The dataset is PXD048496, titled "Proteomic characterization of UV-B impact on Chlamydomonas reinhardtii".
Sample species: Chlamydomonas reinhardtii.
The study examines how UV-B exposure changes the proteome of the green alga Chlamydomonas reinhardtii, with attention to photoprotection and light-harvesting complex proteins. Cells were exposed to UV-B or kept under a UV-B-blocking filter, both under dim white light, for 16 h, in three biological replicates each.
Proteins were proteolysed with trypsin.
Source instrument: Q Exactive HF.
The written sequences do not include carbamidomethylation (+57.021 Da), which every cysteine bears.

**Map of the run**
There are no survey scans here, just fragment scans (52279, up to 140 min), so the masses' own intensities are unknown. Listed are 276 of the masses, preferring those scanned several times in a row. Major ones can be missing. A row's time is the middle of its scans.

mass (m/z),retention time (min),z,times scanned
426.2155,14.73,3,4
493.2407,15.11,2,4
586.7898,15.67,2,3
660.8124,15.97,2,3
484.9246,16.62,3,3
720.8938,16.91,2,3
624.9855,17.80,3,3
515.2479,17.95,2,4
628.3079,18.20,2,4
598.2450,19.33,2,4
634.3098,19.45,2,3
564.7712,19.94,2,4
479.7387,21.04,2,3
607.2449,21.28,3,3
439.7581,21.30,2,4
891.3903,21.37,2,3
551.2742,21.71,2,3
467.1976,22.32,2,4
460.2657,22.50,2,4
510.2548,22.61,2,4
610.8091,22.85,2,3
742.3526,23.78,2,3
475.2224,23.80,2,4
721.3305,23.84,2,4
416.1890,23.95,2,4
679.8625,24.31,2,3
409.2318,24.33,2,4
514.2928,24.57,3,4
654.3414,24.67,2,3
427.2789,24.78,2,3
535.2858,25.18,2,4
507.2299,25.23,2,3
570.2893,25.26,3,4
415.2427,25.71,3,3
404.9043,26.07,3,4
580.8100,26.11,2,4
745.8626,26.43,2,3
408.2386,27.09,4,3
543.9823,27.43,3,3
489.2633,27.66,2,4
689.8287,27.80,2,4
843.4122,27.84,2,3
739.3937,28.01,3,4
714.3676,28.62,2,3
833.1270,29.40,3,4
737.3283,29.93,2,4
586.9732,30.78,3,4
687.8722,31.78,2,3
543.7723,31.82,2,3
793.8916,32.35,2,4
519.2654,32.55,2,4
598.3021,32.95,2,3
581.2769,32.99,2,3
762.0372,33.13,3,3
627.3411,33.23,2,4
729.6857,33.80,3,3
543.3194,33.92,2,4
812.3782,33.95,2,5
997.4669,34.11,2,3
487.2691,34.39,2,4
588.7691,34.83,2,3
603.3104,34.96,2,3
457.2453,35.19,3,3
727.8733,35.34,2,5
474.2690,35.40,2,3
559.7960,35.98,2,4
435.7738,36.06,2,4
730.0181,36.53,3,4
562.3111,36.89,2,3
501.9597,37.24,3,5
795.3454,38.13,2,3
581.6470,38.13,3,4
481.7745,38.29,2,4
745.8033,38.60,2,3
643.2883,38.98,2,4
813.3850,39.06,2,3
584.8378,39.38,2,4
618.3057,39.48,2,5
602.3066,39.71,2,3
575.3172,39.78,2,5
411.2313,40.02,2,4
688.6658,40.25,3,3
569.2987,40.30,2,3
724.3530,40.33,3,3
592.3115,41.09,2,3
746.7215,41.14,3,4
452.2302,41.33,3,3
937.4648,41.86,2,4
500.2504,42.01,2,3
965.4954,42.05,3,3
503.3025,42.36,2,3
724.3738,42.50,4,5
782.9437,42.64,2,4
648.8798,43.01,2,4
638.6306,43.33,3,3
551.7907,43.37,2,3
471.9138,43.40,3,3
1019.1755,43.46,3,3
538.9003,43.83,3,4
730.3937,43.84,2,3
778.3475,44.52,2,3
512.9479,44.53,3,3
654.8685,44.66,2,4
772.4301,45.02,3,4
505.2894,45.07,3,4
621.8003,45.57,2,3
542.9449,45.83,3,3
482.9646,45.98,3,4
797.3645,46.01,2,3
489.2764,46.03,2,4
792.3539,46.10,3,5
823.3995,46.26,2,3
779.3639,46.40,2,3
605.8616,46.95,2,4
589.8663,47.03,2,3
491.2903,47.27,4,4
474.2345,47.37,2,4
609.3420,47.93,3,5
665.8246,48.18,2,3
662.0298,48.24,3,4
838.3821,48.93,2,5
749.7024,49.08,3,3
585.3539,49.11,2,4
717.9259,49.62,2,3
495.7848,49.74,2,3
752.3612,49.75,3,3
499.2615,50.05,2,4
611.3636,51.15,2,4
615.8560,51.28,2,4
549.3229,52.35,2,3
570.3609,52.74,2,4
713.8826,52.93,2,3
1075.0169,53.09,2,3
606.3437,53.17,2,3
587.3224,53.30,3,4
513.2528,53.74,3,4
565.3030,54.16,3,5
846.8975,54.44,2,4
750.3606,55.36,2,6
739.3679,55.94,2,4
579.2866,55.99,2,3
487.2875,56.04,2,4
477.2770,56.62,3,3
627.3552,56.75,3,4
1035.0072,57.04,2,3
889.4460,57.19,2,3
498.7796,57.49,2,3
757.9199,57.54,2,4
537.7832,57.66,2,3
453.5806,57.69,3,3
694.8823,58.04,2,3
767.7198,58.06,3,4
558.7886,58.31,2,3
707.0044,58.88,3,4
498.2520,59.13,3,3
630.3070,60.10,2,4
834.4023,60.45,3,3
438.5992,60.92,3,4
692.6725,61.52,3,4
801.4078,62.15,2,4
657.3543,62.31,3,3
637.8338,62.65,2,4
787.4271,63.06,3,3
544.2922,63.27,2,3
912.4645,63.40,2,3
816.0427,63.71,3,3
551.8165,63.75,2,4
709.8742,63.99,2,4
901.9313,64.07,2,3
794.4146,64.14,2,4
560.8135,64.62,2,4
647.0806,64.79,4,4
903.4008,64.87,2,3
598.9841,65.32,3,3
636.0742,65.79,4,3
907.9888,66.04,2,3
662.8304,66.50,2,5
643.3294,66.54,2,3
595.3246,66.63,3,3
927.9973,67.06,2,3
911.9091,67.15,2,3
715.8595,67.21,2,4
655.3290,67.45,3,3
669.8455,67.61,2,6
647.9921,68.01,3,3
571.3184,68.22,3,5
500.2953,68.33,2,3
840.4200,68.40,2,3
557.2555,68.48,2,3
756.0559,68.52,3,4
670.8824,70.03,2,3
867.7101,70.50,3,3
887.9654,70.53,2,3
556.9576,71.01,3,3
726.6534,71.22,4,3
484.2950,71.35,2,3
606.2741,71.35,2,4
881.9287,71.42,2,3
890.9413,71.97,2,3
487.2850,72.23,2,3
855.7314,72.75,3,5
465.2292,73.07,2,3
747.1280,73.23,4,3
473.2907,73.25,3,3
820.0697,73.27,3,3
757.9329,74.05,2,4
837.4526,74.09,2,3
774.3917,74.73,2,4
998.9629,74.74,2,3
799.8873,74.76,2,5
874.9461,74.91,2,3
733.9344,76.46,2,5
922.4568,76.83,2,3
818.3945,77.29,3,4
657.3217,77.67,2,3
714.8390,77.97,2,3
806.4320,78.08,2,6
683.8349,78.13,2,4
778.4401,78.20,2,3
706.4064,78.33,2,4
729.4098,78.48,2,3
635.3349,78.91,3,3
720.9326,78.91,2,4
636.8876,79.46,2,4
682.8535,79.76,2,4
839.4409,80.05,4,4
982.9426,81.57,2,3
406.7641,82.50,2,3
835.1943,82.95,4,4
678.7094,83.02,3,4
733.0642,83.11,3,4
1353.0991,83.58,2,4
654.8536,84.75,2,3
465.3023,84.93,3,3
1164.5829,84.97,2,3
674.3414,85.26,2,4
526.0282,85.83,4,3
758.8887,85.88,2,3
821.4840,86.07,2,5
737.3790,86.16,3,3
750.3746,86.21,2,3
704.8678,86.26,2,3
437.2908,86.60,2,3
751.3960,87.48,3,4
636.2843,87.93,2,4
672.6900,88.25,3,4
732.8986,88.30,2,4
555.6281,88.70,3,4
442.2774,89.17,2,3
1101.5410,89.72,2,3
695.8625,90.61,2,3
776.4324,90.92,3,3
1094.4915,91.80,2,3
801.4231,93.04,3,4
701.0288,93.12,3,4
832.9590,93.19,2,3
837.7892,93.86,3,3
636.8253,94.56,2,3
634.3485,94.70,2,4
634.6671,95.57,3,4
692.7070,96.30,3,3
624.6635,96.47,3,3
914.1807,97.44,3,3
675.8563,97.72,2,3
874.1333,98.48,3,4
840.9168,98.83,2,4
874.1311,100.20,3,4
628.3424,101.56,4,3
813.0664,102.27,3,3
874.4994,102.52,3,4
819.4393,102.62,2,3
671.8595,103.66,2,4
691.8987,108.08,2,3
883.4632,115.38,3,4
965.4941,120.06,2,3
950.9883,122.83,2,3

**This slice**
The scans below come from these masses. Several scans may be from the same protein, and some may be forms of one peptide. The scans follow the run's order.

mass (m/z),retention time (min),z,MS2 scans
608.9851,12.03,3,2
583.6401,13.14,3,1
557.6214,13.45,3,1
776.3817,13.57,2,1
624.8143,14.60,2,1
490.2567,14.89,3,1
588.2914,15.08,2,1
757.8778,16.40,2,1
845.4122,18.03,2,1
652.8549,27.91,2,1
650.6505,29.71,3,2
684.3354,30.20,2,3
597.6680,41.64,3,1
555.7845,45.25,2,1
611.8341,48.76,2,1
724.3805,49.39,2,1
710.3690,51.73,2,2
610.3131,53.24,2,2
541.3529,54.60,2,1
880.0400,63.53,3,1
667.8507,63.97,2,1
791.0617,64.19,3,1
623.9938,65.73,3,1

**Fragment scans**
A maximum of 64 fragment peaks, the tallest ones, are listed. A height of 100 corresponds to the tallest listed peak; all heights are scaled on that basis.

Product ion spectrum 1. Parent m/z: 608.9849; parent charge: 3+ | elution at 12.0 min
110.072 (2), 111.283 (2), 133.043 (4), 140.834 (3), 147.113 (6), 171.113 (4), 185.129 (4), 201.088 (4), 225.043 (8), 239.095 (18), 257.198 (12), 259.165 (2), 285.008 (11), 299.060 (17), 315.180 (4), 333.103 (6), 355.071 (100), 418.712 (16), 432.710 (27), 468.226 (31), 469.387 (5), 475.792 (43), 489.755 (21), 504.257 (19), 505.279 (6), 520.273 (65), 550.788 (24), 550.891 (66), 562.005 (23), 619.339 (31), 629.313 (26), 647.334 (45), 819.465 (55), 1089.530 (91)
Call: LAERPHCAATVVASASGK
Confidence: probable
Marked peaks:
110.072 2 H immonium
111.283 2 unassigned
133.043 4 C(cam) immonium
140.834 3 unassigned
147.113 6 y1
171.113 4 unassigned
185.129 4 b2
201.088 4 unassigned
225.043 8 unassigned
239.095 18 unassigned
257.198 12 unassigned
259.165 2 unassigned
285.008 11 unassigned
299.060 17 unassigned
315.180 4 unassigned
333.103 6 unassigned
355.071 100 unassigned
418.712 16 unassigned
432.710 27 b7 2+
468.226 31 b8 2+
469.387 5 unassigned
475.792 43 unassigned
489.755 21 unassigned
504.257 19 unassigned
505.279 6 unassigned
520.273 65 y6
550.788 24 unassigned
550.891 66 unassigned
562.005 23 unassigned
619.339 31 y7
629.313 26 unassigned
647.334 45 unassigned
819.465 55 y9
1089.530 91 b10-H2O

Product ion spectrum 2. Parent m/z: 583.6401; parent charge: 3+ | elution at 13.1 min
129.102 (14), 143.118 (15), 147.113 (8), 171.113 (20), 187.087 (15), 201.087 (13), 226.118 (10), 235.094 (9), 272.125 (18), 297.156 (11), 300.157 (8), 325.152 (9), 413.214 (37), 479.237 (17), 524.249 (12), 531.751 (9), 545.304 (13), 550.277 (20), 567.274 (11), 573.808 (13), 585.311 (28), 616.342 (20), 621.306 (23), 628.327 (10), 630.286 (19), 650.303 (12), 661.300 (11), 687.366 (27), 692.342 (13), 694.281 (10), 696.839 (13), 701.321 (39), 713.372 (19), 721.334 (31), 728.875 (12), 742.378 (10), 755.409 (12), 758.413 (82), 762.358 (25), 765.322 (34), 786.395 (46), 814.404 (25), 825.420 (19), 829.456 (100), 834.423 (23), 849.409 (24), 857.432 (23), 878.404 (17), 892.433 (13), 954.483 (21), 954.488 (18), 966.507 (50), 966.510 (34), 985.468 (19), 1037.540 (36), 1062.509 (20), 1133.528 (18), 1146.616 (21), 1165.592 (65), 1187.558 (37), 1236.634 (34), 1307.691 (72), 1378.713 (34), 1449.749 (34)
Call: VAEAAAAGAAHAAAAGGNAVK
Confidence: secure
Marked peaks:
129.102 14 y1-H2O
143.118 15 a2
147.113 8 y1
171.113 20 b2
187.087 15 unassigned
201.087 13 int(AE)
226.118 10 unassigned
235.094 9 unassigned
272.125 18 int(AEA)
297.156 11 unassigned
300.157 8 b3
325.152 9 unassigned
413.214 37 unassigned
479.237 17 unassigned
524.249 12 unassigned
531.751 9 unassigned
545.304 13 y6
550.277 20 unassigned
567.274 11 unassigned
573.808 13 unassigned
585.311 28 unassigned
616.342 20 y7
621.306 23 unassigned
628.327 10 unassigned
630.286 19 unassigned
650.303 12 unassigned
661.300 11 unassigned
687.366 27 y8
692.342 13 unassigned
694.281 10 unassigned
696.839 13 unassigned
701.321 39 unassigned
713.372 19 unassigned
721.334 31 unassigned
728.875 12 unassigned
742.378 10 unassigned
755.409 12 unassigned
758.413 82 y9
762.358 25 unassigned
765.322 34 unassigned
786.395 46 unassigned
814.404 25 unassigned
825.420 19 y20 2+
829.456 100 y10
834.423 23 unassigned
849.409 24 unassigned
857.432 23 unassigned
878.404 17 unassigned
892.433 13 unassigned
954.483 21 unassigned
954.488 18 unassigned
966.507 50 unassigned
966.510 34 y11
985.468 19 unassigned
1037.540 36 y12
1062.509 20 unassigned
1133.528 18 unassigned
1146.616 21 unassigned
1165.592 65 y14
1187.558 37 unassigned
1236.634 34 y15
1307.691 72 y16
1378.713 34 y17
1449.749 34 y18

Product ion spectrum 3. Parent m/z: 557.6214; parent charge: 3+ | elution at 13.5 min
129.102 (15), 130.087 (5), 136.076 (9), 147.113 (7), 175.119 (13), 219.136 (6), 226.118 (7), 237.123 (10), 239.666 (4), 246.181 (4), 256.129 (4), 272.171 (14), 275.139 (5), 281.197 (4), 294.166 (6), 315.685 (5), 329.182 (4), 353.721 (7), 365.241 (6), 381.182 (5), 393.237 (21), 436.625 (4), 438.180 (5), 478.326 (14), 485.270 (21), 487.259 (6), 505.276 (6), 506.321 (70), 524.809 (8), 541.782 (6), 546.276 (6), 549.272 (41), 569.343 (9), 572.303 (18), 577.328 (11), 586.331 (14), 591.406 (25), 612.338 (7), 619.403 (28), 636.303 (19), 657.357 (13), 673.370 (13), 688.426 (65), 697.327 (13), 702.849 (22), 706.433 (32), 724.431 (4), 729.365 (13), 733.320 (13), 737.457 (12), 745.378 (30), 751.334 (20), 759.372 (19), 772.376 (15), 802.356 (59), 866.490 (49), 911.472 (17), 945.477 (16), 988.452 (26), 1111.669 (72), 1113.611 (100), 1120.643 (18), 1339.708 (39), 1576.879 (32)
Call: RHVLISVDDSPASM(+15.99)K
Confidence: secure
Marked peaks:
129.102 15 y1-H2O
130.087 5 y1-NH3
136.076 9 unassigned
147.113 7 y1
175.119 13 unassigned
219.136 6 unassigned
226.118 7 unassigned
237.123 10 unassigned
239.666 4 unassigned
246.181 4 unassigned
256.129 4 int(SPA)
272.171 14 unassigned
275.139 5 y5 2+
281.197 4 unassigned
294.166 6 b2
315.685 5 unassigned
329.182 4 unassigned
353.721 7 b6 2+
365.241 6 a3
381.182 5 y3
393.237 21 b3
436.625 4 unassigned
438.180 5 unassigned
478.326 14 a4
485.270 21 y5-CH4SO
487.259 6 unassigned
505.276 6 unassigned
506.321 70 b4
524.809 8 unassigned
541.782 6 unassigned
546.276 6 unassigned
549.272 41 y5
569.343 9 unassigned
572.303 18 y6-CH4SO
577.328 11 unassigned
586.331 14 unassigned
591.406 25 a5
612.338 7 unassigned
619.403 28 b5
636.303 19 y6
657.357 13 unassigned
673.370 13 unassigned
688.426 65 b6-H2O
697.327 13 unassigned
702.849 22 unassigned
706.433 32 b6
724.431 4 unassigned
729.365 13 unassigned
733.320 13 y7-H2O
737.457 12 unassigned
745.378 30 unassigned
751.334 20 y7
759.372 19 unassigned
772.376 15 unassigned
802.356 59 y8-CH4SO
866.490 49 unassigned
911.472 17 unassigned
945.477 16 unassigned
988.452 26 y10-CH4SO
1111.669 72 unassigned
1113.611 100 unassigned
1120.643 18 unassigned
1339.708 39 unassigned
1576.879 32 unassigned

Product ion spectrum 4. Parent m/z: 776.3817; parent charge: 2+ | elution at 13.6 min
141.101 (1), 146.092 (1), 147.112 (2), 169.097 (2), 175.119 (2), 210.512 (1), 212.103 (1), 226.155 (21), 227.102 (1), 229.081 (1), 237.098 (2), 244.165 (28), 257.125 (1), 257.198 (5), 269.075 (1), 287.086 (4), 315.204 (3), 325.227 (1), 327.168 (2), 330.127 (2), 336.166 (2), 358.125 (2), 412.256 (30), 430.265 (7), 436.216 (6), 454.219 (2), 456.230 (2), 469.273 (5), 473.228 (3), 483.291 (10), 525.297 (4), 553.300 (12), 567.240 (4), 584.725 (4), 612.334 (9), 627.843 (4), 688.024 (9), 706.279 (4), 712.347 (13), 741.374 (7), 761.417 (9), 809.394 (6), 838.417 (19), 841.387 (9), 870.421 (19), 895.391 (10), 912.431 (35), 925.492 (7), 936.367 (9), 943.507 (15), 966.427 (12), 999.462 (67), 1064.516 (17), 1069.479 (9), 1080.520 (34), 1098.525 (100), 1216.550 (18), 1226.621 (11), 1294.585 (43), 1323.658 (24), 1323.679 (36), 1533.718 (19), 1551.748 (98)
Call: (+27.99)-EAPKVEEEEAPAPK
Confidence: probable
Marked peaks:
141.101 1 int(AP-CO)
146.092 1 unassigned
147.112 2 y1
169.097 2 int(AP)
175.119 2 unassigned
210.512 1 unassigned
212.103 1 unassigned
226.155 21 y2-H2O
227.102 1 unassigned
229.081 1 b2
237.098 2 unassigned
244.165 28 y2
257.125 1 unassigned
257.198 5 unassigned
269.075 1 unassigned
287.086 4 unassigned
315.204 3 y3
325.227 1 unassigned
327.168 2 unassigned
330.127 2 int(EEA)
336.166 2 unassigned
358.125 2 unassigned
412.256 30 y4
430.265 7 unassigned
436.216 6 b4-H2O
454.219 2 unassigned
456.230 2 unassigned
469.273 5 unassigned
473.228 3 unassigned
483.291 10 y5
525.297 4 unassigned
553.300 12 b5
567.240 4 unassigned
584.725 4 unassigned
612.334 9 y6
627.843 4 unassigned
688.024 9 unassigned
706.279 4 unassigned
712.347 13 int(PKVEEE)
741.374 7 y7
761.417 9 unassigned
809.394 6 unassigned
838.417 19 unassigned
841.387 9 unassigned
870.421 19 y8
895.391 10 unassigned
912.431 35 unassigned
925.492 7 unassigned
936.367 9 unassigned
943.507 15 unassigned
966.427 12 unassigned
999.462 67 y9
1064.516 17 unassigned
1069.479 9 b9
1080.520 34 y10-H2O
1098.525 100 y10
1216.550 18 unassigned
1226.621 11 y11
1294.585 43 unassigned
1323.658 24 unassigned
1323.679 36 y12
1533.718 19 unassigned
1551.748 98 parent

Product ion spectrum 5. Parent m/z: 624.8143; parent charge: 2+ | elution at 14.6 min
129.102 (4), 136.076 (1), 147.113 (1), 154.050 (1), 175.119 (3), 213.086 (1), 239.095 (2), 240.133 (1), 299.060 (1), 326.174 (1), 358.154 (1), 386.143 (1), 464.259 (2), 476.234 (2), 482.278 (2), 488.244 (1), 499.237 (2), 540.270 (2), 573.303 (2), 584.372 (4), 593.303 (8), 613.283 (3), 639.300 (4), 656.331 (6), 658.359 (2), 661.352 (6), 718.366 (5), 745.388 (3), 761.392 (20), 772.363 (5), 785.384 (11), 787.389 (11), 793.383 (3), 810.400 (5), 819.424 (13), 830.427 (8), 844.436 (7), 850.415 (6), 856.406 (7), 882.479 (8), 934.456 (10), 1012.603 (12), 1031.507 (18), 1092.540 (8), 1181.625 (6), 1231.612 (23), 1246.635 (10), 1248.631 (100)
Call: (+27.99)-TTEKPAEAAFR
Confidence: uncertain
Marked peaks:
129.102 4 unassigned
136.076 1 unassigned
147.113 1 unassigned
154.050 1 unassigned
175.119 3 y1
213.086 1 b2-H2O
239.095 2 unassigned
240.133 1 unassigned
299.060 1 unassigned
326.174 1 unassigned
358.154 1 unassigned
386.143 1 unassigned
464.259 2 y4
476.234 2 unassigned
482.278 2 unassigned
488.244 1 b4
499.237 2 unassigned
540.270 2 unassigned
573.303 2 unassigned
584.372 4 unassigned
593.303 8 y5
613.283 3 unassigned
639.300 4 b6-NH3
656.331 6 b6
658.359 2 unassigned
661.352 6 unassigned
718.366 5 unassigned
745.388 3 unassigned
761.392 20 y7
772.363 5 unassigned
785.384 11 unassigned
787.389 11 unassigned
793.383 3 unassigned
810.400 5 unassigned
819.424 13 unassigned
830.427 8 unassigned
844.436 7 unassigned
850.415 6 unassigned
856.406 7 b8
882.479 8 unassigned
934.456 10 unassigned
1012.603 12 unassigned
1031.507 18 unassigned
1092.540 8 unassigned
1181.625 6 unassigned
1231.612 23 unassigned
1246.635 10 unassigned
1248.631 100 parent

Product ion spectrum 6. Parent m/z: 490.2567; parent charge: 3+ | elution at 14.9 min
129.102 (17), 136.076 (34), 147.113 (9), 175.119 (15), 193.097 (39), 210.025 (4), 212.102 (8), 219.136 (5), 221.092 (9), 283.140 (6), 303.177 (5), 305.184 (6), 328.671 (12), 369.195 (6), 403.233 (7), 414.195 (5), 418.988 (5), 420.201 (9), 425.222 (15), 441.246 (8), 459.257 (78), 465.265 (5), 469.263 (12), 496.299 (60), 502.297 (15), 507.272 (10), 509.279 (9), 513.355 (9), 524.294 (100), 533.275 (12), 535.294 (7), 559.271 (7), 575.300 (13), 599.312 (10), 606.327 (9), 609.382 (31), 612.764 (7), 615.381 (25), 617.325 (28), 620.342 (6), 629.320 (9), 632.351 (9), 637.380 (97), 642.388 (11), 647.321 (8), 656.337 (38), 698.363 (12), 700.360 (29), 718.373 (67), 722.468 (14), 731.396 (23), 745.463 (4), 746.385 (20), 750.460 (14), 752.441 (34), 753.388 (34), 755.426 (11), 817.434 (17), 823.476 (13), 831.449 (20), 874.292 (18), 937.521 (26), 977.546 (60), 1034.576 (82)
Call: GYVDPNAHLVNAAK
Confidence: secure
Marked peaks:
129.102 17 y1-H2O
136.076 34 Y immonium
147.113 9 y1
175.119 15 unassigned
193.097 39 a2
210.025 4 unassigned
212.102 8 unassigned
219.136 5 unassigned
221.092 9 b2
283.140 6 int(PNA)
303.177 5 unassigned
305.184 6 unassigned
328.671 12 unassigned
369.195 6 unassigned
403.233 7 y4
414.195 5 unassigned
418.988 5 unassigned
420.201 9 int(PNAH)
425.222 15 unassigned
441.246 8 unassigned
459.257 78 unassigned
465.265 5 unassigned
469.263 12 y9 2+
496.299 60 unassigned
502.297 15 y5
507.272 10 unassigned
509.279 9 y10-NH3 2+
513.355 9 unassigned
524.294 100 unassigned
533.275 12 unassigned
535.294 7 unassigned
559.271 7 unassigned
575.300 13 y11 2+
599.312 10 unassigned
606.327 9 unassigned
609.382 31 unassigned
612.764 7 unassigned
615.381 25 y6
617.325 28 unassigned
620.342 6 unassigned
629.320 9 unassigned
632.351 9 int(PNAHLV)
637.380 97 unassigned
642.388 11 unassigned
647.321 8 unassigned
656.337 38 unassigned
698.363 12 unassigned
700.360 29 unassigned
718.373 67 unassigned
722.468 14 unassigned
731.396 23 unassigned
745.463 4 unassigned
746.385 20 unassigned
750.460 14 unassigned
752.441 34 y7
753.388 34 unassigned
755.426 11 unassigned
817.434 17 unassigned
823.476 13 y8
831.449 20 unassigned
874.292 18 unassigned
937.521 26 y9
977.546 60 unassigned
1034.576 82 y10

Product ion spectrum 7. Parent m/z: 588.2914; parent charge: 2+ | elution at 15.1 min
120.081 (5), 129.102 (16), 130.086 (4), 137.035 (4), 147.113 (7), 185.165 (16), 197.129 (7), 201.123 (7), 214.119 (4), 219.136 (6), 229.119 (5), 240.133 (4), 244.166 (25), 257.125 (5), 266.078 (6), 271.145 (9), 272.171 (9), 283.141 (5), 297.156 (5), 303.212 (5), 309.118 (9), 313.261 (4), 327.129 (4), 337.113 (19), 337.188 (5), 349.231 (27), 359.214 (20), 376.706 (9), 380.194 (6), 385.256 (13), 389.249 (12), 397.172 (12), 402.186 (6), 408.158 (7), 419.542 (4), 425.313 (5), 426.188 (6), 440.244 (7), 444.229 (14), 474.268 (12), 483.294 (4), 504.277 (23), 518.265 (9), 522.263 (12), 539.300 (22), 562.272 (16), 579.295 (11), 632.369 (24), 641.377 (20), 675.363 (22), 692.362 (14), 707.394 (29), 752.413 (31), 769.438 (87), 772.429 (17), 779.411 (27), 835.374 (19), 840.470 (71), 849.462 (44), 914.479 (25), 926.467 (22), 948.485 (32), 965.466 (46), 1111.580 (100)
Call: (-17.03)-QLDGM(+15.99)KDTLR
Confidence: probable
Marked peaks:
120.081 5 unassigned
129.102 16 unassigned
130.086 4 unassigned
137.035 4 unassigned
147.113 7 unassigned
185.165 16 unassigned
197.129 7 a2
201.123 7 unassigned
214.119 4 unassigned
219.136 6 unassigned
229.119 5 unassigned
240.133 4 unassigned
244.166 25 unassigned
257.125 5 unassigned
266.078 6 unassigned
271.145 9 unassigned
272.171 9 unassigned
283.141 5 unassigned
297.156 5 unassigned
303.212 5 unassigned
309.118 9 unassigned
313.261 4 unassigned
327.129 4 unassigned
337.113 19 unassigned
337.188 5 unassigned
349.231 27 unassigned
359.214 20 unassigned
376.706 9 unassigned
380.194 6 unassigned
385.256 13 unassigned
389.249 12 y3
397.172 12 b4
402.186 6 unassigned
408.158 7 unassigned
419.542 4 unassigned
425.313 5 unassigned
426.188 6 unassigned
440.244 7 unassigned
444.229 14 unassigned
474.268 12 unassigned
483.294 4 unassigned
504.277 23 y4
518.265 9 unassigned
522.263 12 unassigned
539.300 22 unassigned
562.272 16 unassigned
579.295 11 parent-H2O 2+
632.369 24 y5
641.377 20 unassigned
675.363 22 unassigned
692.362 14 unassigned
707.394 29 unassigned
752.413 31 unassigned
769.438 87 unassigned
772.429 17 y7-CH4SO
779.411 27 y6
835.374 19 unassigned
840.470 71 unassigned
849.462 44 unassigned
914.479 25 unassigned
926.467 22 unassigned
948.485 32 unassigned
965.466 46 unassigned
1111.580 100 unassigned

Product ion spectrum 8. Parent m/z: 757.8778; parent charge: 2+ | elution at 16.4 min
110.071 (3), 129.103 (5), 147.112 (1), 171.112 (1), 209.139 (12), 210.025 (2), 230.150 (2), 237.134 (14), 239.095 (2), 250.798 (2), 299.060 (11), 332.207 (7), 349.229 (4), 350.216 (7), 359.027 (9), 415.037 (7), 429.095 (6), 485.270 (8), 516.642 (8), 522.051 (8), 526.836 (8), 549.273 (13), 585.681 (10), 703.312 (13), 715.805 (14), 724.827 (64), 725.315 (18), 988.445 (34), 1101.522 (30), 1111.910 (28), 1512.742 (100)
Against scan 3, the neutral mass is about 156.10 Da lighter. Recurring here: scan 3's y1 and y5. Shifted by that mass: that scan's b3 to 237.134 (b2 here), b4 to 350.216 (b3 here).
Call: HVLISVDDSPASM(+15.99)K
Confidence: probable
Marked peaks:
110.071 3 H immonium
129.103 5 y1-H2O
147.112 1 y1
171.112 1 unassigned
209.139 12 a2
210.025 2 unassigned
230.150 2 y2-CH4SO
237.134 14 b2
239.095 2 unassigned
250.798 2 unassigned
299.060 11 unassigned
332.207 7 b3-H2O
349.229 4 unassigned
350.216 7 b3
359.027 9 unassigned
415.037 7 unassigned
429.095 6 unassigned
485.270 8 y5-CH4SO
516.642 8 unassigned
522.051 8 unassigned
526.836 8 unassigned
549.273 13 y5
585.681 10 unassigned
703.312 13 unassigned
715.805 14 unassigned
724.827 64 unassigned
725.315 18 unassigned
988.445 34 unassigned
1101.522 30 unassigned
1111.910 28 unassigned
1512.742 100 unassigned

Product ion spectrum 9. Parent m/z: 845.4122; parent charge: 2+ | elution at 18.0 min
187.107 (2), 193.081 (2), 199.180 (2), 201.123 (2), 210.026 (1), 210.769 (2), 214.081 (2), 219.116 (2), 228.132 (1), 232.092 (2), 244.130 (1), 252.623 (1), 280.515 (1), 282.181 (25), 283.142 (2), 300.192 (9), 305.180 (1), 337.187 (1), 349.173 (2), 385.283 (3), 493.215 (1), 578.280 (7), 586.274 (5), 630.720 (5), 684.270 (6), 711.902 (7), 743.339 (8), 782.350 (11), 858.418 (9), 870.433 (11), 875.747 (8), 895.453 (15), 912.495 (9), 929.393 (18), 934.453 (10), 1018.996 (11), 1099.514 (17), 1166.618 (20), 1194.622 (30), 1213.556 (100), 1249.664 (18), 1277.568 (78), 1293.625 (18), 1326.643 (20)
Call: VSLINNDRPNAM(+15.99)VGSS
Confidence: secure
Marked peaks:
187.107 2 b2
193.081 2 y2
199.180 2 unassigned
201.123 2 unassigned
210.026 1 unassigned
210.769 2 unassigned
214.081 2 unassigned
219.116 2 unassigned
228.132 1 unassigned
232.092 2 y3-H2O
244.130 1 int(VGS)
252.623 1 unassigned
280.515 1 unassigned
282.181 25 b3-H2O
283.142 2 int(PNA)
300.192 9 b3
305.180 1 unassigned
337.187 1 unassigned
349.173 2 y4
385.283 3 unassigned
493.215 1 unassigned
578.280 7 unassigned
586.274 5 unassigned
630.720 5 unassigned
684.270 6 unassigned
711.902 7 unassigned
743.339 8 unassigned
782.350 11 unassigned
858.418 9 unassigned
870.433 11 unassigned
875.747 8 unassigned
895.453 15 b8-NH3
912.495 9 b8
929.393 18 unassigned
934.453 10 y9
1018.996 11 unassigned
1099.514 17 y11-CH4SO
1166.618 20 unassigned
1194.622 30 b11
1213.556 100 y12-CH4SO
1249.664 18 unassigned
1277.568 78 y12
1293.625 18 unassigned
1326.643 20 y13-CH4SO

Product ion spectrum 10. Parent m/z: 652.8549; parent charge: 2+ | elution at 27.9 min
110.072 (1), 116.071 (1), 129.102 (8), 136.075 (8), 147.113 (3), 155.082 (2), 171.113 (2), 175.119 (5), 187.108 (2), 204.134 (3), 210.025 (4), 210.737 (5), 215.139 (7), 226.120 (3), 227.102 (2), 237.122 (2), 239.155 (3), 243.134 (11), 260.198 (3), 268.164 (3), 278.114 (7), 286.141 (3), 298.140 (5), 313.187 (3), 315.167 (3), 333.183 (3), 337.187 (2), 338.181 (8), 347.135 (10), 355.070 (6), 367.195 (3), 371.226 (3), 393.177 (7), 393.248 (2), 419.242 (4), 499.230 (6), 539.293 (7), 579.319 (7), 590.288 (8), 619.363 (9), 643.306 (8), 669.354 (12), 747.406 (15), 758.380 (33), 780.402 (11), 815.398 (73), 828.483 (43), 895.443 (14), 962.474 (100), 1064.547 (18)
Call: KLNAMPAVFEGK
Confidence: probable
Marked peaks:
110.072 1 unassigned
116.071 1 unassigned
129.102 8 y1-H2O
136.075 8 unassigned
147.113 3 y1
155.082 2 unassigned
171.113 2 unassigned
175.119 5 unassigned
187.108 2 y2-NH3
204.134 3 y2
210.025 4 unassigned
210.737 5 unassigned
215.139 7 unassigned
226.120 3 unassigned
227.102 2 unassigned
237.122 2 unassigned
239.155 3 unassigned
243.134 11 unassigned
260.198 3 unassigned
268.164 3 unassigned
278.114 7 unassigned
286.141 3 unassigned
298.140 5 unassigned
313.187 3 unassigned
315.167 3 y3-H2O
333.183 3 y3
337.187 2 unassigned
338.181 8 unassigned
347.135 10 unassigned
355.070 6 unassigned
367.195 3 unassigned
371.226 3 unassigned
393.177 7 unassigned
393.248 2 unassigned
419.242 4 unassigned
499.230 6 unassigned
539.293 7 unassigned
579.319 7 y5
590.288 8 unassigned
619.363 9 unassigned
643.306 8 unassigned
669.354 12 unassigned
747.406 15 y7
758.380 33 unassigned
780.402 11 unassigned
815.398 73 unassigned
828.483 43 unassigned
895.443 14 unassigned
962.474 100 unassigned
1064.547 18 unassigned

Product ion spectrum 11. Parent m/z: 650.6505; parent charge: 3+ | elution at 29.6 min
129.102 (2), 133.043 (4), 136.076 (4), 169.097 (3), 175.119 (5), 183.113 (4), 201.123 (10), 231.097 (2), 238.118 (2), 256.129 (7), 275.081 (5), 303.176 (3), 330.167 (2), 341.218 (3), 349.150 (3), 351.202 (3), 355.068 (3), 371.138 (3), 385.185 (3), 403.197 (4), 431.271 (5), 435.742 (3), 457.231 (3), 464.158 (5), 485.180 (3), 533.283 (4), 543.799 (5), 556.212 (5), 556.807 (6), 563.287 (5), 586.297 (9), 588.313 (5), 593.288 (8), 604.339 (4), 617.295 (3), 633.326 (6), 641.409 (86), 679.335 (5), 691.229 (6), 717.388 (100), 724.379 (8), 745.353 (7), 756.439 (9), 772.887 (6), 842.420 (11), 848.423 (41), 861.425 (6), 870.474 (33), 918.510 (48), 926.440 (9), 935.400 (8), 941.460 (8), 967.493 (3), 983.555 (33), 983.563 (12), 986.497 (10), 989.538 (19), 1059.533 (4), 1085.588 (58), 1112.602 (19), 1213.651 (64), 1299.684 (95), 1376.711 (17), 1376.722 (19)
Call: EVCNAYTELNDPLKQR
Confidence: secure
Marked peaks:
129.102 2 unassigned
133.043 4 C(cam) immonium
136.076 4 Y immonium
169.097 3 unassigned
175.119 5 y1
183.113 4 unassigned
201.123 10 a2
231.097 2 unassigned
238.118 2 unassigned
256.129 7 unassigned
275.081 5 unassigned
303.176 3 y2
330.167 2 unassigned
341.218 3 unassigned
349.150 3 int(NAY)
351.202 3 unassigned
355.068 3 unassigned
371.138 3 b3-H2O
385.185 3 unassigned
403.197 4 unassigned
431.271 5 y3
435.742 3 y7 2+
457.231 3 unassigned
464.158 5 unassigned
485.180 3 b4-H2O
533.283 4 unassigned
543.799 5 unassigned
556.212 5 b5-H2O
556.807 6 y9 2+
563.287 5 unassigned
586.297 9 unassigned
588.313 5 unassigned
593.288 8 unassigned
604.339 4 unassigned
617.295 3 unassigned
633.326 6 unassigned
641.409 86 y5
679.335 5 unassigned
691.229 6 unassigned
717.388 100 unassigned
724.379 8 y12 2+
745.353 7 unassigned
756.439 9 y6
772.887 6 y13-NH3 2+
842.420 11 unassigned
848.423 41 unassigned
861.425 6 y14 2+
870.474 33 y7
918.510 48 unassigned
926.440 9 unassigned
935.400 8 unassigned
941.460 8 unassigned
967.493 3 unassigned
983.555 33 unassigned
983.563 12 y8
986.497 10 unassigned
989.538 19 unassigned
1059.533 4 unassigned
1085.588 58 unassigned
1112.602 19 y9
1213.651 64 y10
1299.684 95 unassigned
1376.711 17 unassigned
1376.722 19 y11

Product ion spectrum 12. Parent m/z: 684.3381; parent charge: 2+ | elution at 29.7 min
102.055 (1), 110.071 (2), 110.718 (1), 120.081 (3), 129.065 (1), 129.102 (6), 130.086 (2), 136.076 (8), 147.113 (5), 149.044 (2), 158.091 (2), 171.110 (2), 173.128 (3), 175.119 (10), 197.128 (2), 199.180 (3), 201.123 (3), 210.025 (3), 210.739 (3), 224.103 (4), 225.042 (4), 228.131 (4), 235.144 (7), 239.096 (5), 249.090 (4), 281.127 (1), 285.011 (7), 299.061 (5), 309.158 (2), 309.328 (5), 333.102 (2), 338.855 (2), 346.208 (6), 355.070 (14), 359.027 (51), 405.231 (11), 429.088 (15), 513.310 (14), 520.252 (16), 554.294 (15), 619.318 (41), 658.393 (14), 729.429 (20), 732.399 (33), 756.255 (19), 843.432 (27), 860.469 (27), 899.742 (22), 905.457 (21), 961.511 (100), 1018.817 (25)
Call: GTTM(+15.99)TQIVDMVR
Confidence: secure
Marked peaks:
102.055 1 unassigned
110.071 2 unassigned
110.718 1 unassigned
120.081 3 unassigned
129.065 1 unassigned
129.102 6 unassigned
130.086 2 unassigned
136.076 8 unassigned
147.113 5 unassigned
149.044 2 unassigned
158.091 2 y1-NH3
171.110 2 unassigned
173.128 3 unassigned
175.119 10 y1
197.128 2 unassigned
199.180 3 unassigned
201.123 3 unassigned
210.025 3 unassigned
210.739 3 unassigned
224.103 4 unassigned
225.042 4 unassigned
228.131 4 unassigned
235.144 7 unassigned
239.096 5 unassigned
249.090 4 int(TM(+15.99))
281.127 1 unassigned
285.011 7 unassigned
299.061 5 unassigned
309.158 2 unassigned
309.328 5 unassigned
333.102 2 unassigned
338.855 2 unassigned
346.208 6 unassigned
355.070 14 unassigned
359.027 51 unassigned
405.231 11 y3
429.088 15 unassigned
513.310 14 unassigned
520.252 16 y4
554.294 15 unassigned
619.318 41 y5
658.393 14 unassigned
729.429 20 unassigned
732.399 33 y6
756.255 19 unassigned
843.432 27 y7-NH3
860.469 27 y7
899.742 22 unassigned
905.457 21 unassigned
961.511 100 y8
1018.817 25 unassigned

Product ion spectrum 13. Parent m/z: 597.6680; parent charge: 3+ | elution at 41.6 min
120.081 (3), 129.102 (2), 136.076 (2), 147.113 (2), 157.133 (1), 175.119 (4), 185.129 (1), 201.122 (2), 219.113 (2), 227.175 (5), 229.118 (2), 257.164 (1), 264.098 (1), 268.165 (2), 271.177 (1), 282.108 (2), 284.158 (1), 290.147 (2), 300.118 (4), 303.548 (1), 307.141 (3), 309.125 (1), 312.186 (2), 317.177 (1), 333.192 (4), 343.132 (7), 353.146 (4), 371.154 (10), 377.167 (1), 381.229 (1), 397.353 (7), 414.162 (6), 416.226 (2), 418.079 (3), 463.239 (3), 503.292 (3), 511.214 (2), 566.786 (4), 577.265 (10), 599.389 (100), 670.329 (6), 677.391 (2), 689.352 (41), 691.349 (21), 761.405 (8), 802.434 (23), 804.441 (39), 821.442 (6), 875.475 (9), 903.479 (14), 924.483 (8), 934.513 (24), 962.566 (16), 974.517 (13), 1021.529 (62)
Call: LLIISTEPYSEKEIR
Confidence: favoured
Marked peaks:
120.081 3 unassigned
129.102 2 unassigned
136.076 2 Y immonium
147.113 2 unassigned
157.133 1 unassigned
175.119 4 y1
185.129 1 unassigned
201.122 2 unassigned
219.113 2 unassigned
227.175 5 b2
229.118 2 unassigned
257.164 1 unassigned
264.098 1 unassigned
268.165 2 unassigned
271.177 1 y2-NH3
282.108 2 unassigned
284.158 1 unassigned
290.147 2 unassigned
300.118 4 unassigned
303.548 1 unassigned
307.141 3 unassigned
309.125 1 unassigned
312.186 2 unassigned
317.177 1 unassigned
333.192 4 unassigned
343.132 7 unassigned
353.146 4 unassigned
371.154 10 unassigned
377.167 1 unassigned
381.229 1 unassigned
397.353 7 unassigned
414.162 6 unassigned
416.226 2 unassigned
418.079 3 unassigned
463.239 3 unassigned
503.292 3 unassigned
511.214 2 unassigned
566.786 4 y9-H2O 2+
577.265 10 unassigned
599.389 100 unassigned
670.329 6 unassigned
677.391 2 unassigned
689.352 41 unassigned
691.349 21 unassigned
761.405 8 unassigned
802.434 23 unassigned
804.441 39 unassigned
821.442 6 unassigned
875.475 9 unassigned
903.479 14 unassigned
924.483 8 y7
934.513 24 unassigned
962.566 16 unassigned
974.517 13 unassigned
1021.529 62 y8

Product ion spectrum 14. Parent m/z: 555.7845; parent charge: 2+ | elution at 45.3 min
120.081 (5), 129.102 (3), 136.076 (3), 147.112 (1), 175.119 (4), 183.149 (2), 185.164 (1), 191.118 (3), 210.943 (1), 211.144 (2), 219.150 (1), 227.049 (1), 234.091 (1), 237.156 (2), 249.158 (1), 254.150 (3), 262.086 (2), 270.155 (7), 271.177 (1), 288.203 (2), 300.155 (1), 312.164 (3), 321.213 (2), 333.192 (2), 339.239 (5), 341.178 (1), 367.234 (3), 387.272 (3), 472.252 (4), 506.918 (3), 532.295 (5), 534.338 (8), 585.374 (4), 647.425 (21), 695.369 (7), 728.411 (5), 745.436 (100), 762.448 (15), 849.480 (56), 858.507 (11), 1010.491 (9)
Call: TCSDLFVLR
Confidence: secure
Marked peaks:
120.081 5 F immonium
129.102 3 unassigned
136.076 3 unassigned
147.112 1 unassigned
175.119 4 y1
183.149 2 unassigned
185.164 1 unassigned
191.118 3 unassigned
210.943 1 unassigned
211.144 2 unassigned
219.150 1 unassigned
227.049 1 unassigned
234.091 1 a2
237.156 2 unassigned
249.158 1 unassigned
254.150 3 unassigned
262.086 2 b2
270.155 7 unassigned
271.177 1 y2-NH3
288.203 2 y2
300.155 1 unassigned
312.164 3 unassigned
321.213 2 unassigned
333.192 2 unassigned
339.239 5 unassigned
341.178 1 unassigned
367.234 3 unassigned
387.272 3 y3
472.252 4 unassigned
506.918 3 unassigned
532.295 5 unassigned
534.338 8 y4
585.374 4 unassigned
647.425 21 y5
695.369 7 unassigned
728.411 5 unassigned
745.436 100 unassigned
762.448 15 y6
849.480 56 y7
858.507 11 unassigned
1010.491 9 unassigned

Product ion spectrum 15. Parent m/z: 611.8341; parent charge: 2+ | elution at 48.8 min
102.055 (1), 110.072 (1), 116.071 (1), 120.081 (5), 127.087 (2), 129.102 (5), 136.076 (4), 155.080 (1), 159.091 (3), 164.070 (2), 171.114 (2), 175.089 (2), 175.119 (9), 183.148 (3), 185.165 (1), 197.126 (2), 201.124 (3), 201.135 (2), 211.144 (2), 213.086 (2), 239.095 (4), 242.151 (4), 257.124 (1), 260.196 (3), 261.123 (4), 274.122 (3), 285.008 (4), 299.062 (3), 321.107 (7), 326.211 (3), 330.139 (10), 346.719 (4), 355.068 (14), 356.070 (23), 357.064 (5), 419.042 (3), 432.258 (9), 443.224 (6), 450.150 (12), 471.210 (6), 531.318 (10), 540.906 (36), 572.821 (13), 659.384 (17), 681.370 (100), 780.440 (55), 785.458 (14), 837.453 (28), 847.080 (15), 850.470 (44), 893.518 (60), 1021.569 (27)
Call: NSQLVPYFVR
Confidence: secure
Marked peaks:
102.055 1 unassigned
110.072 1 unassigned
116.071 1 unassigned
120.081 5 F immonium
127.087 2 unassigned
129.102 5 unassigned
136.076 4 Y immonium
155.080 1 unassigned
159.091 3 unassigned
164.070 2 unassigned
171.114 2 unassigned
175.089 2 unassigned
175.119 9 y1
183.148 3 unassigned
185.165 1 unassigned
197.126 2 int(VP)
201.124 3 unassigned
201.135 2 unassigned
211.144 2 unassigned
213.086 2 unassigned
239.095 4 unassigned
242.151 4 int(QL)
257.124 1 unassigned
260.196 3 unassigned
261.123 4 int(PY)
274.122 3 unassigned
285.008 4 unassigned
299.062 3 unassigned
321.107 7 unassigned
326.211 3 unassigned
330.139 10 b3
346.719 4 unassigned
355.068 14 unassigned
356.070 23 unassigned
357.064 5 unassigned
419.042 3 unassigned
432.258 9 unassigned
443.224 6 b4
450.150 12 unassigned
471.210 6 unassigned
531.318 10 unassigned
540.906 36 unassigned
572.821 13 unassigned
659.384 17 unassigned
681.370 100 y5
780.440 55 y6
785.458 14 unassigned
837.453 28 unassigned
847.080 15 unassigned
850.470 44 unassigned
893.518 60 y7
1021.569 27 unassigned

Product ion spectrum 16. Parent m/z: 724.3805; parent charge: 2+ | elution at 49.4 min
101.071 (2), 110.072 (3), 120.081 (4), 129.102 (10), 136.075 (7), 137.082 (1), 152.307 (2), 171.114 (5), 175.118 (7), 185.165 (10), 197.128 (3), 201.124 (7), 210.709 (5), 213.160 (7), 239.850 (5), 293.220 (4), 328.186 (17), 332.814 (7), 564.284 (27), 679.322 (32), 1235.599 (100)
Call: LVDINTIDGFQGR
Confidence: probable
Marked peaks:
101.071 2 Q immonium
110.072 3 unassigned
120.081 4 F immonium
129.102 10 unassigned
136.075 7 unassigned
137.082 1 unassigned
152.307 2 unassigned
171.114 5 unassigned
175.118 7 y1
185.165 10 a2
197.128 3 unassigned
201.124 7 unassigned
210.709 5 unassigned
213.160 7 b2
239.850 5 unassigned
293.220 4 unassigned
328.186 17 b3
332.814 7 unassigned
564.284 27 y5
679.322 32 unassigned
1235.599 100 y11

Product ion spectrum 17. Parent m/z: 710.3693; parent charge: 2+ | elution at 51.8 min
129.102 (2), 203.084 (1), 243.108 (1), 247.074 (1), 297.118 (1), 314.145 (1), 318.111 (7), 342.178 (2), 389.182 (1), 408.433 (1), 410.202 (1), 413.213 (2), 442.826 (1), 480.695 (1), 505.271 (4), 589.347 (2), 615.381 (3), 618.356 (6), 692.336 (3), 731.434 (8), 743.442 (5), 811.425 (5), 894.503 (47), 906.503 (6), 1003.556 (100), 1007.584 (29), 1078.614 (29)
Call: AMDVPYQVELVR
Confidence: secure
Marked peaks:
129.102 2 unassigned
203.084 1 b2
243.108 1 unassigned
247.074 1 int(MD)
297.118 1 unassigned
314.145 1 unassigned
318.111 7 b3
342.178 2 unassigned
389.182 1 int(PYQ)
408.433 1 unassigned
410.202 1 unassigned
413.213 2 unassigned
442.826 1 unassigned
480.695 1 unassigned
505.271 4 unassigned
589.347 2 unassigned
615.381 3 y5
618.356 6 unassigned
692.336 3 unassigned
731.434 8 unassigned
743.442 5 y6
811.425 5 unassigned
894.503 47 unassigned
906.503 6 y7
1003.556 100 y8
1007.584 29 unassigned
1078.614 29 unassigned
Probable co-eluting peptide: VNQAIYLLTTGAR (2+), giving b3 at 342.178; b4 at 413.213; y5 at 505.271; y6 at 618.356; y8 at 894.503; y9 at 1007.584

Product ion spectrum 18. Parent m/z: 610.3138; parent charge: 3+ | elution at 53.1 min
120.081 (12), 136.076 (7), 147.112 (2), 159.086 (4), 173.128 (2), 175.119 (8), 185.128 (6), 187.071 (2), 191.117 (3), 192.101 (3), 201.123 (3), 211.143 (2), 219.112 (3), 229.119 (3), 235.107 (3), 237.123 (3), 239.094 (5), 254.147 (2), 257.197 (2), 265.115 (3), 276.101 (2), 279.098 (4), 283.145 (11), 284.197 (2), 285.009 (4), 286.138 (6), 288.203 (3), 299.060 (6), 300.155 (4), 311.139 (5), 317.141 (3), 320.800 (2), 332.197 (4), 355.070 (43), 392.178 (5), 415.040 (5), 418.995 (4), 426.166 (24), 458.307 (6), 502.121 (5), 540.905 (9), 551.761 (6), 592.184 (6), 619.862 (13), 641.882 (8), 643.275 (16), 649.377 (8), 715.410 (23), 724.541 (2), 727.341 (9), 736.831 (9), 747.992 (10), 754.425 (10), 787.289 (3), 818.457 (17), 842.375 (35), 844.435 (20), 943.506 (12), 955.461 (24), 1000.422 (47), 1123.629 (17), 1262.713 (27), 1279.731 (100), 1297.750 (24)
Call: RQDQDLEDIEQAVIR at M+1
Confidence: secure
Marked peaks:
120.081 12 unassigned
136.076 7 unassigned
147.112 2 unassigned
159.086 4 unassigned
173.128 2 unassigned
175.119 8 y1
185.128 6 unassigned
187.071 2 unassigned
191.117 3 unassigned
192.101 3 unassigned
201.123 3 unassigned
211.143 2 unassigned
219.112 3 unassigned
229.119 3 unassigned
235.107 3 unassigned
237.123 3 unassigned
239.094 5 unassigned
254.147 2 unassigned
257.197 2 unassigned
265.115 3 unassigned
276.101 2 unassigned
279.098 4 unassigned
283.145 11 unassigned
284.197 2 unassigned
285.009 4 unassigned
286.138 6 unassigned
288.203 3 y2
299.060 6 unassigned
300.155 4 unassigned
311.139 5 unassigned
317.141 3 unassigned
320.800 2 unassigned
332.197 4 unassigned
355.070 43 unassigned
392.178 5 unassigned
415.040 5 unassigned
418.995 4 unassigned
426.166 24 unassigned
458.307 6 y4
502.121 5 unassigned
540.905 9 unassigned
551.761 6 unassigned
592.184 6 unassigned
619.862 13 unassigned
641.882 8 unassigned
643.275 16 b5
649.377 8 unassigned
715.410 23 y6
724.541 2 unassigned
727.341 9 unassigned
736.831 9 unassigned
747.992 10 unassigned
754.425 10 unassigned
787.289 3 unassigned
818.457 17 unassigned
842.375 35 unassigned
844.435 20 unassigned
943.506 12 y8
955.461 24 unassigned
1000.422 47 b8
1123.629 17 unassigned
1262.713 27 unassigned
1279.731 100 unassigned
1297.750 24 unassigned

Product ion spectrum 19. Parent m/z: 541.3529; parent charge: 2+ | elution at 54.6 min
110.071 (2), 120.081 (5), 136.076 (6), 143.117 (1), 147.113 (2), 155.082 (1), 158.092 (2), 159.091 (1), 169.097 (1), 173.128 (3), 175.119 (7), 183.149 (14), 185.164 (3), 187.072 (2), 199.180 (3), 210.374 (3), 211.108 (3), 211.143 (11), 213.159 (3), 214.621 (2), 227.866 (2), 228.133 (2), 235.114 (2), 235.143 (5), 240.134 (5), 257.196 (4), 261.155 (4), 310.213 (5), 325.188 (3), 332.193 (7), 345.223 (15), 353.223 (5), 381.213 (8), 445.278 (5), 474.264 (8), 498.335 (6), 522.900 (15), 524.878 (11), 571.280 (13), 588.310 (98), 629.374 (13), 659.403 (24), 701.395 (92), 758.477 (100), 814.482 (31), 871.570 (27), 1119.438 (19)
Call: IPIVLTLANK
Confidence: secure
Marked peaks:
110.071 2 unassigned
120.081 5 unassigned
136.076 6 unassigned
143.117 1 unassigned
147.113 2 y1
155.082 1 unassigned
158.092 2 unassigned
159.091 1 unassigned
169.097 1 unassigned
173.128 3 unassigned
175.119 7 unassigned
183.149 14 a2
185.164 3 unassigned
187.072 2 unassigned
199.180 3 unassigned
210.374 3 unassigned
211.108 3 unassigned
211.143 11 b2
213.159 3 unassigned
214.621 2 unassigned
227.866 2 unassigned
228.133 2 unassigned
235.114 2 unassigned
235.143 5 unassigned
240.134 5 unassigned
257.196 4 unassigned
261.155 4 y2
310.213 5 int(PIV)
325.188 3 unassigned
332.193 7 y3
345.223 15 unassigned
353.223 5 unassigned
381.213 8 unassigned
445.278 5 y4
474.264 8 unassigned
498.335 6 unassigned
522.900 15 unassigned
524.878 11 unassigned
571.280 13 unassigned
588.310 98 unassigned
629.374 13 unassigned
659.403 24 y6
701.395 92 unassigned
758.477 100 y7
814.482 31 unassigned
871.570 27 y8
1119.438 19 unassigned

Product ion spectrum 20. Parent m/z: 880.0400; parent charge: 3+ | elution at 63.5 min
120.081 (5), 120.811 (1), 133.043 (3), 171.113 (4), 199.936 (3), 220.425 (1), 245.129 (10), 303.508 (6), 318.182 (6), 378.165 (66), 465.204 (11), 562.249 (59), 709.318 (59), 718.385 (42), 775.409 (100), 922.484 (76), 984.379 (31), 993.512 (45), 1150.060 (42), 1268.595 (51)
Call: AGAHGDEWCVASEDCAFGPIGFER
Confidence: probable
Marked peaks:
120.081 5 F immonium
120.811 1 unassigned
133.043 3 C(cam) immonium
171.113 4 int(VA)
199.936 3 unassigned
220.425 1 unassigned
245.129 10 unassigned
303.508 6 unassigned
318.182 6 int(IGF)
378.165 66 unassigned
465.204 11 unassigned
562.249 59 unassigned
709.318 59 unassigned
718.385 42 y6
775.409 100 y7
922.484 76 y8
984.379 31 b9
993.512 45 y9
1150.060 42 unassigned
1268.595 51 y11

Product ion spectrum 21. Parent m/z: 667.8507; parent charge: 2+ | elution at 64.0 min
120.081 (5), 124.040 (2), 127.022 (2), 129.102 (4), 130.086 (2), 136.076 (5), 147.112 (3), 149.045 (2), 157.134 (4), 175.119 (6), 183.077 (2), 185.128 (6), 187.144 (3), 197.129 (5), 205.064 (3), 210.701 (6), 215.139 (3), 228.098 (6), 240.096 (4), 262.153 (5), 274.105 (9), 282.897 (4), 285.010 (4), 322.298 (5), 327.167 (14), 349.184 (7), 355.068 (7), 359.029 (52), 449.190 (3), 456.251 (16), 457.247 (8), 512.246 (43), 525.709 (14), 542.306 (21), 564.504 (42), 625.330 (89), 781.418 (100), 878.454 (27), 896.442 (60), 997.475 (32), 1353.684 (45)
Call: (-17.03)-QILTDGVLYSSR
Confidence: secure
Marked peaks:
120.081 5 unassigned
124.040 2 unassigned
127.022 2 unassigned
129.102 4 unassigned
130.086 2 unassigned
136.076 5 Y immonium
147.112 3 unassigned
149.045 2 unassigned
157.134 4 unassigned
175.119 6 y1
183.077 2 unassigned
185.128 6 unassigned
187.144 3 int(LT-CO)
197.129 5 a2
205.064 3 unassigned
210.701 6 unassigned
215.139 3 int(LT)
228.098 6 unassigned
240.096 4 unassigned
262.153 5 y2
274.105 9 int(TDG)
282.897 4 unassigned
285.010 4 unassigned
322.298 5 unassigned
327.167 14 unassigned
349.184 7 y3
355.068 7 unassigned
359.029 52 unassigned
449.190 3 unassigned
456.251 16 unassigned
457.247 8 unassigned
512.246 43 y4
525.709 14 unassigned
542.306 21 unassigned
564.504 42 unassigned
625.330 89 y5
781.418 100 y7
878.454 27 unassigned
896.442 60 y8
997.475 32 unassigned
1353.684 45 unassigned

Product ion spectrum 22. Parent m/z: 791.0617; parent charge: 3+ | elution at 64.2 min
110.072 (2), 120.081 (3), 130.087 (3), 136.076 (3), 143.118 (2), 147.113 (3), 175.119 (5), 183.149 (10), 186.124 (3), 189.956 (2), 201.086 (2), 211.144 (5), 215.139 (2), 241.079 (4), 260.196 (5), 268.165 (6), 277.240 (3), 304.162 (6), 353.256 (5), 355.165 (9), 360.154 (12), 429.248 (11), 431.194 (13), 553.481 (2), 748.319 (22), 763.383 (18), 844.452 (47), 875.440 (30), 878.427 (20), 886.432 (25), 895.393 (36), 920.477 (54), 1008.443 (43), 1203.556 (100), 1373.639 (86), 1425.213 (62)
Call: unidentified

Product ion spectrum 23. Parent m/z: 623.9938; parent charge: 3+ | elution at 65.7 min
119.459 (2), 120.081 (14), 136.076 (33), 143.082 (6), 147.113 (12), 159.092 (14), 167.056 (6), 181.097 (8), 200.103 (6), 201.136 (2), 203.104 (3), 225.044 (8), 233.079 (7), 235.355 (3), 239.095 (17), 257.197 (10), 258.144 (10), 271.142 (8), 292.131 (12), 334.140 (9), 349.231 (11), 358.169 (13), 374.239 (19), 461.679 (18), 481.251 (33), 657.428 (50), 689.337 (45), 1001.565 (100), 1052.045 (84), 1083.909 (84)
Call: AAGEGAAQAAADASAALVGAVK
Confidence: probable
Marked peaks:
119.459 2 unassigned
120.081 14 unassigned
136.076 33 unassigned
143.082 6 b2
147.113 12 y1
159.092 14 unassigned
167.056 6 unassigned
181.097 8 unassigned
200.103 6 b3
201.136 2 unassigned
203.104 3 unassigned
225.044 8 unassigned
233.079 7 unassigned
235.355 3 unassigned
239.095 17 unassigned
257.197 10 unassigned
258.144 10 unassigned
271.142 8 int(AAQ)
292.131 12 unassigned
334.140 9 unassigned
349.231 11 unassigned
358.169 13 unassigned
374.239 19 y4
461.679 18 unassigned
481.251 33 unassigned
657.428 50 y7
689.337 45 unassigned
1001.565 100 y11
1052.045 84 unassigned
1083.909 84 unassigned

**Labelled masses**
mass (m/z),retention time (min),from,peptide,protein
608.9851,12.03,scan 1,LAERPHCAATVVASASGK,Glutathione S-transferase (A0A2K3CWI8)
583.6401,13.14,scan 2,VAEAAAAGAAHAAAAGGNAVK,Uncharacterized protein (A0A2K3DRY6)
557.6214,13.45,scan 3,RHVLISVDDSPASM(+15.99)K,UspA domain-containing protein (A8IXZ2)
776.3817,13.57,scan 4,(+27.99)-EAPKVEEEEAPAPK,Uncharacterized protein (A0A2K3E0L8)
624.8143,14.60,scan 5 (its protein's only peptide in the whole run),(+27.99)-TTEKPAEAAFR (only a guess),"Peptidase C19 ubiquitin carboxyl-terminal hydrolase domain-containing protein (A0A2K3CUI0), if the peptide is right (rests on one peptide)"
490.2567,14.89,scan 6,GYVDPNAHLVNAAK,RRM domain-containing protein (A0A2K3D6A7)
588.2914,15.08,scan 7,(-17.03)-QLDGM(+15.99)KDTLR,Syntaxin 6 (Q8S4W5)
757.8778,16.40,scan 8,HVLISVDDSPASM(+15.99)K,UspA domain-containing protein (A8IXZ2)
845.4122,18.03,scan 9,VSLINNDRPNAM(+15.99)VGSS,amidophosphoribosyltransferase (A0A2K3DSL4)
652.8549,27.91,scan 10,KLNAMPAVFEGK,amidophosphoribosyltransferase (A0A2K3DSL4)
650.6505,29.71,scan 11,EVCNAYTELNDPLKQR,Lysine--tRNA ligase (A8J7C8)
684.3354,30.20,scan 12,GTTM(+15.99)TQIVDMVR,amidophosphoribosyltransferase (A0A2K3DSL4)
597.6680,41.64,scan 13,LLIISTEPYSEKEIR (uncertain),"RuvB-like helicase (A8II71), if the peptide is right"
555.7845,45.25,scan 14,TCSDLFVLR,UTP--glucose-1-phosphate uridylyltransferase (A8ITF3)
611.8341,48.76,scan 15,NSQLVPYFVR,MPN domain-containing protein (A0A2K3DXF9)
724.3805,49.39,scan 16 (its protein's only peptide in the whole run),LVDINTIDGFQGR,Uncharacterized protein (A0A2K3DMX2) (rests on one peptide)
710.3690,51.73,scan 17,AMDVPYQVELVR,UspA domain-containing protein (A8IXZ2)
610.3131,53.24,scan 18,RQDQDLEDIEQAVIR at M+1,Syntaxin 6 (Q8S4W5)
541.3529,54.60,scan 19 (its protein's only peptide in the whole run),IPIVLTLANK,Thiol-disulphide oxidoreductase DCC (A8J306) (rests on one peptide)
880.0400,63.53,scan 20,AGAHGDEWCVASEDCAFGPIGFER,amidophosphoribosyltransferase (A0A2K3DSL4)
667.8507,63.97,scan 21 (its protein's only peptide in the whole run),(-17.03)-QILTDGVLYSSR,Uncharacterized protein (A0A2K3DSZ0) (rests on one peptide)
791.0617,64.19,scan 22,unassigned,-
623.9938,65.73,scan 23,AAGEGAAQAAADASAALVGAVK,Uncharacterized protein (A0A2K3DRY6)

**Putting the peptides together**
- Scans 2 and 23: 2 peptides of Uncharacterized protein (CHLRE_05g230850v5, A0A2K3DRY6). These scans cover residues 426-447 and 558-578 of its 636 residues.
- Scans 3, 8 and 17: 3 peptides of UspA domain-containing protein (CHLRE_12g542350v5, A8IXZ2). These scans cover residues 7-21 and 89-100 of its 160 residues.
- Scans 7 and 18: 2 peptides of Syntaxin 6 (CHLRE_06g290100v5, Q8S4W5). These scans cover residues 93-102 and 139-153 of its 225 residues.
- Scans 9, 10, 12 and 20: 4 peptides of amidophosphoribosyltransferase (CHLRE_05g234638v5, A0A2K3DSL4). These scans cover residues 290-313, 439-450, 462-473 and 583-598 of its 598 residues.